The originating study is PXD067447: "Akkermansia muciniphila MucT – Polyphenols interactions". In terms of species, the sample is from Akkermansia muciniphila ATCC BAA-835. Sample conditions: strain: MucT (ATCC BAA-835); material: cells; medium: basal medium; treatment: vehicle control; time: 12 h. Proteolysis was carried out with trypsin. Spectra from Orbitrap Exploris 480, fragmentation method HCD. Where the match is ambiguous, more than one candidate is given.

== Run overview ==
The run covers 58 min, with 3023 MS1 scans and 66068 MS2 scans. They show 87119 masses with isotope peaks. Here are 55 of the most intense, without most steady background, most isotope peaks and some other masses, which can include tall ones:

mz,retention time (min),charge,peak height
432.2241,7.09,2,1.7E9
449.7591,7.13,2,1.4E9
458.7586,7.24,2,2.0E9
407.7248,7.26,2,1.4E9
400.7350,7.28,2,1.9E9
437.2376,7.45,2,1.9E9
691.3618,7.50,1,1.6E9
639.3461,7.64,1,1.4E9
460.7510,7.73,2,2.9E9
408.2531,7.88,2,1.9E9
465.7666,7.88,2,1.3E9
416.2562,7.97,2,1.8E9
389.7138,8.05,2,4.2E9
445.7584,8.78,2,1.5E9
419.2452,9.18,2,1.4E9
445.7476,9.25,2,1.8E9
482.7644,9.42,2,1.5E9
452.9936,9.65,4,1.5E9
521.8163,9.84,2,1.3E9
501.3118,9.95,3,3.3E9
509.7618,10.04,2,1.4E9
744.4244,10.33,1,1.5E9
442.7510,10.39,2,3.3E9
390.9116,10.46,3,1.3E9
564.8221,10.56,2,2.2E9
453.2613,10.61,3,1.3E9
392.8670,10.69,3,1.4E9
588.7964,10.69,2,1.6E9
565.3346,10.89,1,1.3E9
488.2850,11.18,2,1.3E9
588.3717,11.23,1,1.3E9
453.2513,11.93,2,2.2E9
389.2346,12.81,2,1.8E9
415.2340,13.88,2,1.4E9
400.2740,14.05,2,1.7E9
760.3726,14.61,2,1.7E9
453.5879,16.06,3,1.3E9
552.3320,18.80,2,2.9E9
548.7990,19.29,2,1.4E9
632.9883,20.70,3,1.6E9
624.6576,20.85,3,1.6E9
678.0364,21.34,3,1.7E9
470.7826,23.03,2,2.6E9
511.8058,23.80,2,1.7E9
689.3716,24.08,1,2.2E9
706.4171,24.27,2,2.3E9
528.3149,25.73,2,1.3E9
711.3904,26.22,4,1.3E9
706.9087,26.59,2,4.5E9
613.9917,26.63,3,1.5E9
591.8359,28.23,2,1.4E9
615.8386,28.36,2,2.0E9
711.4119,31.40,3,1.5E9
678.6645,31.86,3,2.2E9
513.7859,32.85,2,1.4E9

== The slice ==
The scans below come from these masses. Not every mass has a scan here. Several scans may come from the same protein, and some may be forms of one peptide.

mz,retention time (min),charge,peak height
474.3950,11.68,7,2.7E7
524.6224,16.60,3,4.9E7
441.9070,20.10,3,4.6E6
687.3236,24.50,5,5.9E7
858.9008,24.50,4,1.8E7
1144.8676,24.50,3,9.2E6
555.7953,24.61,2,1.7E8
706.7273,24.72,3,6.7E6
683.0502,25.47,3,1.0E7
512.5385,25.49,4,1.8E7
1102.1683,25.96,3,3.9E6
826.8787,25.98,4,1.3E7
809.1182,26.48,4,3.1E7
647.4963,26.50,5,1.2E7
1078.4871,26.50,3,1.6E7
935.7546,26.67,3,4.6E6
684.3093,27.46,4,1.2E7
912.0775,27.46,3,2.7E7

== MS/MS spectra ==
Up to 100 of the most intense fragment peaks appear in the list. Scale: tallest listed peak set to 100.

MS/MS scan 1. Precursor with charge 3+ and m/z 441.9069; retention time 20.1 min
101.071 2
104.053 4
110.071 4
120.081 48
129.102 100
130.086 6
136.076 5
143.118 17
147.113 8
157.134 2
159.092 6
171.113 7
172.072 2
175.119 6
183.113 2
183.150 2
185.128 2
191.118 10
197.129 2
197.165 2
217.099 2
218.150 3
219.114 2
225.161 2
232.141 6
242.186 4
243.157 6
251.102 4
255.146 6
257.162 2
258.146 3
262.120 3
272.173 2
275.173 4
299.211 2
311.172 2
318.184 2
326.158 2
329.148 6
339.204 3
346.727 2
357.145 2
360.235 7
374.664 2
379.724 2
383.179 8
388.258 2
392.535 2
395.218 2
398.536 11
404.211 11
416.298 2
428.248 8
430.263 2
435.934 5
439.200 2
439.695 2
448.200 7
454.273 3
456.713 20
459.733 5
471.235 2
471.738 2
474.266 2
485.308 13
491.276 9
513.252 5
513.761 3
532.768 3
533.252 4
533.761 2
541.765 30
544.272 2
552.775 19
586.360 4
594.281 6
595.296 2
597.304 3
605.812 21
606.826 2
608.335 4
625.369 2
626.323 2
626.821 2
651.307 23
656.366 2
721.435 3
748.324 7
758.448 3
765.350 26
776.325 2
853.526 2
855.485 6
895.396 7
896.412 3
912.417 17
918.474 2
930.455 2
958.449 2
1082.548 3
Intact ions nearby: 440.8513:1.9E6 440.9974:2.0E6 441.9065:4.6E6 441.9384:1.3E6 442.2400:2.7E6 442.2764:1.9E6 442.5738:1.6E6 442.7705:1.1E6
First choice: LKGLFNGCMKGR (prob. 0.99)
Ion assignments: imm F (120.081); y10++ (541.765); y7 (765.350); y6 (651.307); y11++ (605.812); y8++ (456.713); y8 (912.417); int GL-CO (143.118); y11+++ (404.211); y4 (491.276); y7++ (383.179); int GL (171.113); y8-NH3++ (448.200); y3 (360.235); y8-NH3 (895.396); y7-NH3 (748.324); y2 (232.141); y1 (175.119); y5 (594.281); y9++ (513.252); y10-NH3++ (533.252); imm M (104.053); b2 (242.186); int FN (262.120); y11-NH3++ (597.304); int GLF (318.184); y6++ (326.158); b2-NH3 (225.161); int NG (172.072); b3 (299.211); y7-NH3++ (374.664)
Probable co-eluting peptide: QLKTPGLTPLQK [z=3] - y1 (147.113); y2 (275.173); y3 (388.258); y4 (485.308); y5 (586.360); b6 (625.369)

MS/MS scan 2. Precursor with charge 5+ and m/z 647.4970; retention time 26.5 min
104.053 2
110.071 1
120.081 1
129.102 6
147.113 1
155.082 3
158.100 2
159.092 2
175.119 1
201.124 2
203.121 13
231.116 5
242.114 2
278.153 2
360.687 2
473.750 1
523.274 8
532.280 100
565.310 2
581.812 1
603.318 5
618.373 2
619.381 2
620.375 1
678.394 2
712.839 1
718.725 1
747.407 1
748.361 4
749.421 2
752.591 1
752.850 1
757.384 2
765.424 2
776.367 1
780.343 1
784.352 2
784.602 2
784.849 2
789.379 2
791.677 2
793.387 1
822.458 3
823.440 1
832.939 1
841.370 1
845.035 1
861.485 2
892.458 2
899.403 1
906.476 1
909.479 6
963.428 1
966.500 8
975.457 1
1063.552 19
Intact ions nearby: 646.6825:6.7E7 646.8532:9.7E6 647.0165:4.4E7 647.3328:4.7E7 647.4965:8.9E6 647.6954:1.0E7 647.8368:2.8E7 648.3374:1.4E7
First choice: VEDRTFICSEKEEDAGPTNHWADPVEMK (prob. 0.90)
Ion assignments: y1-H2O (129.102); y5 (603.318); b6 (748.361); imm W (159.092); y21+++ (791.677); y2 (278.153); b4-NH3++ (242.114); y7 (789.379); imm M (104.053); a2 (201.124); imm F (120.081); y12++ (712.839); imm H (110.071); y8 (975.457); y1 (147.113); y17++ (963.428); b14++ (841.370)
Probable co-eluting peptide: MVPGSGSINYLR [z=2] - y1 (175.119); b2 (231.116); y4 (565.310); y5 (678.394); y6 (765.424); y8 (909.479); y9 (966.500); y10 (1063.552)

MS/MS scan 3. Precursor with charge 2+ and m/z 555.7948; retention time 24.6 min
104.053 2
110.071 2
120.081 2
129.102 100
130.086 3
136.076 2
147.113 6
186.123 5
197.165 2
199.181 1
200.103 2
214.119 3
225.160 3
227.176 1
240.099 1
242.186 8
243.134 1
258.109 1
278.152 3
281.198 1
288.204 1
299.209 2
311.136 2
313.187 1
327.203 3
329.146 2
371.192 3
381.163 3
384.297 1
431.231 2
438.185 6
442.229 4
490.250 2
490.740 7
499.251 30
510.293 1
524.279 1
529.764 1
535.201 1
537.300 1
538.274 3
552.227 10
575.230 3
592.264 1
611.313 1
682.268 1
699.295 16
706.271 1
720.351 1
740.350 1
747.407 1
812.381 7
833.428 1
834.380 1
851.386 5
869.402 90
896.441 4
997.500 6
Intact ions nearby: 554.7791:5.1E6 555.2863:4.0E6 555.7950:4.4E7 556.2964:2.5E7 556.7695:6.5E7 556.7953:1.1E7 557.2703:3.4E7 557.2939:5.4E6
Against scan 1, the neutral mass is about 213.12 Da lighter. Recurring here: scan 1's b2 and b3. Moved by the same mass: that scan's y3 to 147.113 (y1 here), y4 to 278.152 (y2 here), y5 to 381.163 (y3 here), y6 to 438.185 (y4 here), y7 to 552.227 (y5 here).
First choice: LKGLFNGCMK (prob. 0.99)
Ion assignments: y1-H2O (129.102); y8 (869.402); y9++ (499.251); y6 (699.295); y5 (552.227); b2 (242.186); y9-NH3++ (490.740); y7 (812.381); y1 (147.113); y9 (997.500); y4 (438.185); int KG (186.123); y2 (278.152); y1-NH3 (130.086); b2-NH3 (225.160); y3 (381.163); b3 (299.209); imm F (120.081); imm M (104.053); b8 (833.428); y6-NH3 (682.268); y5-NH3 (535.201); b3-H2O (281.198)

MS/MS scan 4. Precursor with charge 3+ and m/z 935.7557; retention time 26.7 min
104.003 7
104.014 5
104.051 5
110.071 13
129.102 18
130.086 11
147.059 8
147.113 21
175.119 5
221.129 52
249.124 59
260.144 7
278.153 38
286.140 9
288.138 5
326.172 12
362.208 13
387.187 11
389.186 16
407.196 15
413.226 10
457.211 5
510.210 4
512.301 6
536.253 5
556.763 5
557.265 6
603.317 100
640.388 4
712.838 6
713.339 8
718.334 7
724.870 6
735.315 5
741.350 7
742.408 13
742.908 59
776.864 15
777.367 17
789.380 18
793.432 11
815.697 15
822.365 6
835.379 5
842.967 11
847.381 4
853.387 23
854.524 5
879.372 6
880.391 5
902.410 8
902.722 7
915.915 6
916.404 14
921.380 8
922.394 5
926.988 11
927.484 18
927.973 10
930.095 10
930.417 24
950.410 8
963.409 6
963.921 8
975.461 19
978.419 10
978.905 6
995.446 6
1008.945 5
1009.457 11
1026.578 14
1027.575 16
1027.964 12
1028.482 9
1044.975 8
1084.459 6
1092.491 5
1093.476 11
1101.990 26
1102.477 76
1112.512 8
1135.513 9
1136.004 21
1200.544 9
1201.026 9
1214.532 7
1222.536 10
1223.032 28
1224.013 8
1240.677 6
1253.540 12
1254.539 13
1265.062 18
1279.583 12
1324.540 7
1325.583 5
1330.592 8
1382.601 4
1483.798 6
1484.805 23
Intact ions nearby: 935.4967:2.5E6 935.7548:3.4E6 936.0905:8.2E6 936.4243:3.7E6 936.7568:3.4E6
Relative to scan 2, the neutral mass is about 428.20 Da lighter. The peaks in common include that scan's y1, y2, y5, y7, y8, y12++ and y17++.
First choice: TFIC[Propionamide]SEKEEDAGPTNHWADPVEMK (prob. 0.90)
Ion assignments: y5 (603.317); b2 (249.124); a2 (221.129); y2 (278.153); b19++ (1101.990); y1 (147.113); y20++ isotope (1136.004); y8 (975.461); y7 (789.380); y1-H2O (129.102); y14++ isotope (777.367); y3-H2O (389.186); y3 (407.196); y14++ (776.864); imm H (110.071); b3 (362.208); b10 isotope (1254.539); int PVE (326.172); b10 (1253.540); b19-NH3++ (1093.476); y1-NH3 (130.086); b8 (1009.457); int EKE (387.187); prec-NH3+++ (930.095); y21++ (1222.536); y20++ (1135.513); y12++ isotope (713.339); y9 (1112.512); y2-H2O (260.144); y6 (718.334); y13++ (741.350); b16++ (915.915); y12++ (712.838); y9++ isotope (557.265); y17++ (963.409); int IC[Propionamide] (288.138); y9++ (556.763); b4 (536.253); int PVEM (457.211); b17++ (1008.945); imm M (104.051); int HWAD (510.210); b15++ (847.381)

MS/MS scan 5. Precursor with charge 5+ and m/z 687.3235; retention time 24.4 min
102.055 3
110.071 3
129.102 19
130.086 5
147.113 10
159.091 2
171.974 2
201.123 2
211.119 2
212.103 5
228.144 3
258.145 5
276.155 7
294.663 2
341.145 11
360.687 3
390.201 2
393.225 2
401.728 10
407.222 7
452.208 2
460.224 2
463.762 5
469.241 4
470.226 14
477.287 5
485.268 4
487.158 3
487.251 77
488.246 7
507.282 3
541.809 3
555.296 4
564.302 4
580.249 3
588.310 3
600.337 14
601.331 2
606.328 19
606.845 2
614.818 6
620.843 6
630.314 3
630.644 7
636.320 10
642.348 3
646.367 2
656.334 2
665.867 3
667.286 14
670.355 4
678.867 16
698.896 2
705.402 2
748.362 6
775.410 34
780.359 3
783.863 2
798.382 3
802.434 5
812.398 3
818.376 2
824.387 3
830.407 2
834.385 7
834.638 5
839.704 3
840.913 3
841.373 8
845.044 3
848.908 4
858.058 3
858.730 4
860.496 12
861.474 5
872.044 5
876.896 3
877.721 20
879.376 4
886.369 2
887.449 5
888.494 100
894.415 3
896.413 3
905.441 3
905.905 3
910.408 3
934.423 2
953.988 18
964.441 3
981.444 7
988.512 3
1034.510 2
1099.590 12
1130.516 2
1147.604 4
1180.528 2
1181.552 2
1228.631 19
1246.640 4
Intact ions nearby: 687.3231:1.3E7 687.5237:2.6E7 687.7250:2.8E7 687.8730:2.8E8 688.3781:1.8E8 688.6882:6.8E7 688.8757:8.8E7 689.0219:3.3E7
Relative to scan 2, the neutral mass is about 199.13 Da heavier. Recurring here: scan 2's b6, b14++ and y1. Shifted by that mass, divided by the ion's charge: scan 2's y2 to 477.287 (y4 here), y5 to 802.434 (y7 here), y7 to 988.512 (y9 here), y12++ to 812.398 (y14++ here), y21+++ to 858.058 (y23+++ here).
First choice: VEDRTFICSEKEEDAGPTNHWADPVEMKAK (prob. 0.99)
Ion assignments: b23+++ (877.721); y1-H2O (129.102); y5 (606.328); y1 (147.113); y7++ (401.728); b14++ (841.373); b6 (748.362); y7 (802.434); y4 (477.287); y1-NH3 (130.086); b8 (964.441); y15++ (840.913); y23+++ (858.058); y5-H2O (588.310); imm H (110.071); b16-H2O++ (896.413); imm E (102.055); b15++ (876.896); y9 (988.512); y14++ (812.398); b10 (1180.528); b13++ (783.863); a2 (201.123); y6 (705.402); y11++ (656.334); imm W (159.091); y5-H2O++ (294.663)
Probable co-eluting peptide: ARLFGTEIPNEK [z=2] - b2 (228.144); y2 (276.155); y3 (390.201); y4 (487.251); y5 (600.337); b6 (646.367); b7 (775.410); y8 (887.449); b8 (888.494); y9 (1034.510); b10 (1099.590); y10 (1147.604); b11 (1228.631)

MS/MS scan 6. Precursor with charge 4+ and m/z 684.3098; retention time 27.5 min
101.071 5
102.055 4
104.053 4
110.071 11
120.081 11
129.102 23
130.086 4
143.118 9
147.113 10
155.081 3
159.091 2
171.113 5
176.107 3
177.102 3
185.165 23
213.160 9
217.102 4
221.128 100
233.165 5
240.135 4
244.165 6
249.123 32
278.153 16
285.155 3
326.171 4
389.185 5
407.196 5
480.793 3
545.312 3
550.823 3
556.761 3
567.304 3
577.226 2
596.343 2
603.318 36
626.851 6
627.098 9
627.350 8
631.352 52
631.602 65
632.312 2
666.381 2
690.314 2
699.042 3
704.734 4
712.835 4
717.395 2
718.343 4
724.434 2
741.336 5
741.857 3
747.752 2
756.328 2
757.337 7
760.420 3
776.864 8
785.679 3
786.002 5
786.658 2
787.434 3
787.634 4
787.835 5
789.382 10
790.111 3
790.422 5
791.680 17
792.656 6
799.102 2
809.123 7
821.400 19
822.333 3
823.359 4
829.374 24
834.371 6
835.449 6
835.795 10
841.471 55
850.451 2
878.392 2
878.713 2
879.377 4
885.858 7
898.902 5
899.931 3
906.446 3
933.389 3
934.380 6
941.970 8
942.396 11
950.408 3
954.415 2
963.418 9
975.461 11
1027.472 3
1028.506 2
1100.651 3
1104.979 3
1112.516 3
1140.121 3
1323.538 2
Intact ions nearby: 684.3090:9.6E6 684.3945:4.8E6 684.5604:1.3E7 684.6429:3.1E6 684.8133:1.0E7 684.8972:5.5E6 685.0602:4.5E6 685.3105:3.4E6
Relative to scan 4, this peptide measures about 71.04 Da lighter. The peaks in common include scan 4's y6, y7, y8, y9, y9++, y12++, y14++ and y17++.
First choice: TFICSEKEEDAGPTNHWADPVEMK (prob. 0.99)
Ion assignments: a2 (221.128); y5 (603.318); b2 (249.123); y22+++ (829.374); y1-H2O (129.102); y21+++ (791.680); y2 (278.153); imm F (120.081); imm H (110.071); y8 (975.461); y1 (147.113); y7 (789.382); y17++ (963.418); y14++ (776.864); y20+++ (757.337); y15++ (834.371); y3 (407.196); y16++ (898.902); y3-H2O (389.185); int PVE (326.171); int IC (217.102); y12++ (712.835); imm E (102.055); y1-NH3 (130.086); y6 (718.343); imm M (104.053); y18++ (1027.472); int GP (155.081); y9++ (556.761); y9 (1112.516); y17-H2O++ (954.415); y23+++ (878.392); imm W (159.091)

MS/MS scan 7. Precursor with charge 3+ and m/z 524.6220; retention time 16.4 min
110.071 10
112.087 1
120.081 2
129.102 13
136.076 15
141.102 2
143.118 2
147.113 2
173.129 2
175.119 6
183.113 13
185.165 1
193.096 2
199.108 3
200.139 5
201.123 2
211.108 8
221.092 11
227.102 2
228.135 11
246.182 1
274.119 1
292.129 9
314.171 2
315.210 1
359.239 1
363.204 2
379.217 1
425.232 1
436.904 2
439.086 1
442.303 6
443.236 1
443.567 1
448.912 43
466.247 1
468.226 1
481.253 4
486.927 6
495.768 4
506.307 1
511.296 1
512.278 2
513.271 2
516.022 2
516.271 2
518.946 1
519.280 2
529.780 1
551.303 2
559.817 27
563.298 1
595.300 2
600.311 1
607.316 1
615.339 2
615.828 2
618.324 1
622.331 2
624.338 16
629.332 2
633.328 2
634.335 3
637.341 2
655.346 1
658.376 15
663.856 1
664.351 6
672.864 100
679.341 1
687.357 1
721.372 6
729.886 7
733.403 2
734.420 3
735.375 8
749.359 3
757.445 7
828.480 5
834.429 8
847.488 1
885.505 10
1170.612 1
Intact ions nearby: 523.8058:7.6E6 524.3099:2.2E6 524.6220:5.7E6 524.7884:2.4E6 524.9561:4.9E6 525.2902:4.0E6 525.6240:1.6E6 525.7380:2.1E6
First choice: LNPEKRPGC[Propionamide]FLAR (prob. 0.70)
Ion assignments: y11++ (672.864); y11+++ (448.912); y9++ (559.817); y10++ (624.338); b2 (228.135); b2-NH3 (211.108); y7 (834.429); y12++ (729.886); y11-NH3++ (664.351); y1 (175.119); y12+++ (486.927); y12-NH3++ (721.372); a2 (200.139); y8++ (495.768); int PE-CO (199.108); int PE (227.102); prec-NH3+++ isotope (519.280); y9-NH3++ (551.303); y10-H2O++ (615.339); imm F (120.081); y10-NH3++ (615.828); b11-NH3++ (655.346); prec-NH3+++ (518.946); int PEKR (511.296); b11++ (663.856); y4 (506.307); imm R-NH3 (112.087); y3 (359.239); b10++ (607.316)

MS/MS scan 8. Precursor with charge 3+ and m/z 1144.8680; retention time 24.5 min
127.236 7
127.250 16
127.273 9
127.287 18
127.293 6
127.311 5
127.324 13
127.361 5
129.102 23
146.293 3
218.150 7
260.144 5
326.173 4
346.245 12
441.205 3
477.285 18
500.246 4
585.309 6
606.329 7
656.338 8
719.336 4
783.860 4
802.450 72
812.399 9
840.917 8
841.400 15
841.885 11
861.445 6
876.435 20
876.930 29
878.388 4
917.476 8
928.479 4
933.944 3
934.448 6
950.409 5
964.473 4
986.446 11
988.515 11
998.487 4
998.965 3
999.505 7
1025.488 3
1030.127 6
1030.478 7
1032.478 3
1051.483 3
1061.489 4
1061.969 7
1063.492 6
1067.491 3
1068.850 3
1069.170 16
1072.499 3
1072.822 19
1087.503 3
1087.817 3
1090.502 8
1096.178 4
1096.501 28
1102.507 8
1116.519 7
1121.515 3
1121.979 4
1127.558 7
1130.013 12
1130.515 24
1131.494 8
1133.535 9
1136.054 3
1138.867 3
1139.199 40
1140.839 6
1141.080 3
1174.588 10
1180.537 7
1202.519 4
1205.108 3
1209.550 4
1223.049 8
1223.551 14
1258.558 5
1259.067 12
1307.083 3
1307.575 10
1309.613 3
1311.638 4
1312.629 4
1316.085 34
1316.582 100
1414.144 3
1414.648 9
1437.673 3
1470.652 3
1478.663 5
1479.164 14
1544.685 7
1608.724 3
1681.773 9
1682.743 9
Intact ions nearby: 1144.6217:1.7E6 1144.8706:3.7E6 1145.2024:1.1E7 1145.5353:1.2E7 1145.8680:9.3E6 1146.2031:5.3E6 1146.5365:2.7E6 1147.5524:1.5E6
The same neutral mass as scan 5, in a different charge state and at about the same time. Shared peaks include that scan's b13++, y4, y5, y7, y9, y11++, y14++ and y15++.
First choice: VEDRTFICSEKEEDAGPTNHWADPVEMKAK (prob. 0.99)
Ion assignments: b23++ isotope (1316.582); y7 (802.450); prec-NH3+++ (1139.199); b23++ (1316.085); y16++ isotope (876.930); b20++ isotope (1130.515); y1-H2O (129.102); y16++ (876.435); y4 (477.285); b26++ isotope (1479.164); b21++ isotope (1223.551); b22++ isotope (1259.067); y3 (346.245); b20++ (1130.013); y9 (988.515); y10 (1174.588); b23-NH3++ (1307.575); b25++ isotope (1414.648); y14++ (812.399); y8 (917.476); b21++ (1223.049); y15++ (840.917); y11++ (656.338); y2 (218.150); b10 (1180.537); y5 (606.329); y17++ isotope (934.448); b7 (861.445); int PVEMK (585.309); b26++ (1478.663); b22++ (1258.558); b19++ (1061.489); int PVE (326.173); b13++ (783.860); b12++ (719.336); y11 (1311.638); b8 (964.473); b4 (500.246); prec-H2O+++ (1138.867); y17++ (933.944); b23-H2O++ (1307.083); b25++ (1414.144); b9 (1051.483); b12 (1437.673)

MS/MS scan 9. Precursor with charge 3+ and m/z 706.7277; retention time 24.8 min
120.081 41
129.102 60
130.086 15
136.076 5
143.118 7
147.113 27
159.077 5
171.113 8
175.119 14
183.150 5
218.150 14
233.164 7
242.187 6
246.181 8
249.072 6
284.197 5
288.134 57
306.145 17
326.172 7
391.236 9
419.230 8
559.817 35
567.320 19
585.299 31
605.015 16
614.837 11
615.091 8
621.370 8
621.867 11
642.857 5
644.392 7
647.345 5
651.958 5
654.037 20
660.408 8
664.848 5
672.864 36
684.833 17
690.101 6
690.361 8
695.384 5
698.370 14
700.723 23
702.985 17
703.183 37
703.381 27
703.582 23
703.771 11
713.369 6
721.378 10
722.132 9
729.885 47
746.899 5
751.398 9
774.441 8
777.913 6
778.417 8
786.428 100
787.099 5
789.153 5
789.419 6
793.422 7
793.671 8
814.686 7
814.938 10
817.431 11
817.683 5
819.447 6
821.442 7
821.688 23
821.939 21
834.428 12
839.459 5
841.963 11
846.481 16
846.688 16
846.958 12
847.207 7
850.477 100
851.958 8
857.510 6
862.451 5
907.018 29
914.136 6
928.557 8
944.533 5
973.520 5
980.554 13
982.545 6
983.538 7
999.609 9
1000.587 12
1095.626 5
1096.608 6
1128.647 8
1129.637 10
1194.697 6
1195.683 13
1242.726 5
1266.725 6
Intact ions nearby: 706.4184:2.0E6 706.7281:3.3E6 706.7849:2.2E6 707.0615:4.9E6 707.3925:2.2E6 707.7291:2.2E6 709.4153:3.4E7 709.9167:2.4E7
First choice: GTFIKLNPEKRPGC[Propionamide]FLAR (prob. 0.65)
Ion assignments: y14++ (850.477); y13++ (786.428); b3-H2O (288.134); y12++ (729.885); imm F (120.081); y11++ (672.864); y9++ (559.817); y15++ (907.018); prec-H2O+++ (700.723); y16+++ (654.037); b3 (306.145); y15+++ (605.015); y1 (175.119); y16++ (980.554); y7 (834.428); y14-NH3++ (841.963); y12-NH3++ (721.378); a4 (391.236); b6 (660.408); b10 (1128.647); b4 (419.230); y13-NH3++ isotope (778.417); b9-H2O (982.545); b11-H2O (1266.725); y13-NH3++ (777.913); int IK (242.187); b2 (159.077)

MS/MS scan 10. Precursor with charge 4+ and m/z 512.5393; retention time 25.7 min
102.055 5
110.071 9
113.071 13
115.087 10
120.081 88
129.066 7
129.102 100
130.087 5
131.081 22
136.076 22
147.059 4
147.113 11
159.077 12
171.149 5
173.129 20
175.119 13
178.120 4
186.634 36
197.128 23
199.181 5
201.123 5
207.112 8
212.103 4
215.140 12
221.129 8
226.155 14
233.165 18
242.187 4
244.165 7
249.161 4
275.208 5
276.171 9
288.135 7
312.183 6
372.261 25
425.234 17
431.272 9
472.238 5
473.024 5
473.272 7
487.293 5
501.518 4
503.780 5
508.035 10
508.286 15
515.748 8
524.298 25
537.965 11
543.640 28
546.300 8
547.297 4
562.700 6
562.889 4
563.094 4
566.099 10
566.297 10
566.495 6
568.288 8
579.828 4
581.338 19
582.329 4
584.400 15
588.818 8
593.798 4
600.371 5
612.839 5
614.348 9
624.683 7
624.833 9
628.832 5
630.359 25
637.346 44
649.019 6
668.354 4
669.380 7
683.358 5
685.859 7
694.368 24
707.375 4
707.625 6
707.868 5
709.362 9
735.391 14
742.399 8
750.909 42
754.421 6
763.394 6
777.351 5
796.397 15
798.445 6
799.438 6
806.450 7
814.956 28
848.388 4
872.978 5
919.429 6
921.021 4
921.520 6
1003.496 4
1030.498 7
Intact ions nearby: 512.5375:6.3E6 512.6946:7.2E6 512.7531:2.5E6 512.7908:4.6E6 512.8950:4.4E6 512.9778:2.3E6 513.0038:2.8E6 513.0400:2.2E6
First choice: GTFIKLNPEKRPGCFLAR (prob. 0.99)
Ion assignments: imm F (120.081); y11++ (637.346); y13++ (750.909); y14++ (814.956); y14+++ (543.640); y9++ (524.298); y16+++ (630.359); y12++ (694.368); a2 (131.081); y15+++ (581.338); y11+++ (425.234); prec-NH3++++ (508.286); y1 (175.119); b2 (159.077); prec-H2O++++ (508.035); y10++ (588.818); y13-NH3++ (742.399); y14-NH3++ (806.450); b3-H2O (288.135); y12-NH3++ (685.859); y16++++ isotope (473.272); y7 (763.394); y16++++ (473.024); imm E (102.055); y11-NH3++ (628.832)

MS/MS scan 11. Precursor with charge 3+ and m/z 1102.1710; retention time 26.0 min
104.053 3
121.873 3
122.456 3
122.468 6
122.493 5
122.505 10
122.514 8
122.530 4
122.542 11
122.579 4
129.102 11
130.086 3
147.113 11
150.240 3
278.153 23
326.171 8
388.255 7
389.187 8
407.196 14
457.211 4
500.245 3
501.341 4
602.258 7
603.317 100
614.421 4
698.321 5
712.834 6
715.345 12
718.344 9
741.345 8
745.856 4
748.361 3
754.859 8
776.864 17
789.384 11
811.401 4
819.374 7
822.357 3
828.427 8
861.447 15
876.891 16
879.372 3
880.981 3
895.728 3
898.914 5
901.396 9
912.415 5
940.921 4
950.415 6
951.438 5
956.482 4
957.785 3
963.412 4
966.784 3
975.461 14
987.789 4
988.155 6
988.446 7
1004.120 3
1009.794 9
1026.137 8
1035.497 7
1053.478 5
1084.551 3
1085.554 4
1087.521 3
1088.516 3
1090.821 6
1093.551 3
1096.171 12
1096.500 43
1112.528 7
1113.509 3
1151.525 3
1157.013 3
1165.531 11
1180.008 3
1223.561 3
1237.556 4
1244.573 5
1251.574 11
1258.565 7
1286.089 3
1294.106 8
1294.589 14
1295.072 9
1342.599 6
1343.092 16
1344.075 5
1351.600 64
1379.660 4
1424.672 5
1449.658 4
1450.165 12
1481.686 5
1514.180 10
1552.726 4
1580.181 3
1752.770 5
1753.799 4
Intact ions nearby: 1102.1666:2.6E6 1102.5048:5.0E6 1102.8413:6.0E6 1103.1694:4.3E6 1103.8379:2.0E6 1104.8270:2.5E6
Compared with scan 2, this peptide measures about 71.04 Da heavier. Recurring here: scan 2's b6, y1, y2, y5, y7, y8, y12++ and y17++. Shifted by that mass, divided by the ion's charge: that scan's b14++ to 876.891.
First choice: VEDRTFIC[Propionamide]SEKEEDAGPTNHWADPVEMK (prob. 0.90)
Ion assignments: y5 (603.317); b23++ (1351.600); prec-NH3+++ (1096.500); y2 (278.153); y14++ (776.864); b14++ (876.891); b23-NH3++ (1343.092); b7 (861.447); y3 (407.196); y8 (975.461); prec-H2O+++ (1096.171); b25++ isotope (1450.165); b10 (1251.574); y1 (147.113); b20++ (1165.531); y1-H2O (129.102); y7 (789.384); b26++ (1514.180); y6 (718.344); y3-H2O (389.187); y26+++ (1026.137); b12++ (754.859); y13++ (741.345); int PVE (326.171); b21++ (1258.565); y9 (1112.528); b8 (1035.497); b13++ (819.374); y12++ (712.834); b23-H2O++ (1342.599); y12 (1424.672); y13 (1481.686); b14 (1752.770); b15++ (912.415); y23-NH3++ (1344.075); y16++ (898.914); b25++ (1449.658); b16++ (940.921); y14 (1552.726); y25+++ (987.789); y17++ (963.412); b11 (1379.660); b12-H2O++ (745.856); int PVEM (457.211); y1-NH3 (130.086); b6 (748.361); b4 (500.245); b20-NH3++ (1157.013); imm M (104.053)

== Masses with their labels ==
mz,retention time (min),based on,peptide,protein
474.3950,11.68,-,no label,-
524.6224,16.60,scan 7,LNPEKRPGC[Propionamide]FLAR (uncertain),"pckG, if the peptide is right"
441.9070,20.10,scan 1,LKGLFNGCMKGR,pckG
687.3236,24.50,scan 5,VEDRTFICSEKEEDAGPTNHWADPVEMKAK,pckG
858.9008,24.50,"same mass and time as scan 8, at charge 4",VEDRTFICSEKEEDAGPTNHWADPVEMKAK,pckG
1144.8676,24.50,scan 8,VEDRTFICSEKEEDAGPTNHWADPVEMKAK,pckG
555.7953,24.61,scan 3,LKGLFNGCMK,pckG
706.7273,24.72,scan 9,GTFIKLNPEKRPGC[Propionamide]FLAR (uncertain),"pckG, if the peptide is right"
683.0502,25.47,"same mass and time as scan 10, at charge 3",GTFIKLNPEKRPGCFLAR,pckG
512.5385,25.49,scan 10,GTFIKLNPEKRPGCFLAR,pckG
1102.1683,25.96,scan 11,VEDRTFIC[Propionamide]SEKEEDAGPTNHWADPVEMK,pckG
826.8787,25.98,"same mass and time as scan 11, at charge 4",VEDRTFIC[Propionamide]SEKEEDAGPTNHWADPVEMK,pckG
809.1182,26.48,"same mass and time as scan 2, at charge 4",VEDRTFICSEKEEDAGPTNHWADPVEMK,pckG
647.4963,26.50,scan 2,VEDRTFICSEKEEDAGPTNHWADPVEMK,pckG
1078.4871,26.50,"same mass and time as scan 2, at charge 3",VEDRTFICSEKEEDAGPTNHWADPVEMK,pckG
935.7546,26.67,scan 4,TFIC[Propionamide]SEKEEDAGPTNHWADPVEMK,pckG
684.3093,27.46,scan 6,TFICSEKEEDAGPTNHWADPVEMK,pckG
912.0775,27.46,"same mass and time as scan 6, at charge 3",TFICSEKEEDAGPTNHWADPVEMK,pckG

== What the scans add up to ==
- Scans 1, 2, 3, 4, 5, 6, 8, 10 and 11: 6 peptides of Phosphoenolpyruvate carboxykinase [GTP] (pckG, B2URF0). These scans cover residues 45-62 and 71-112 of its 608 residues. Scans 7 and 9 may belong here too.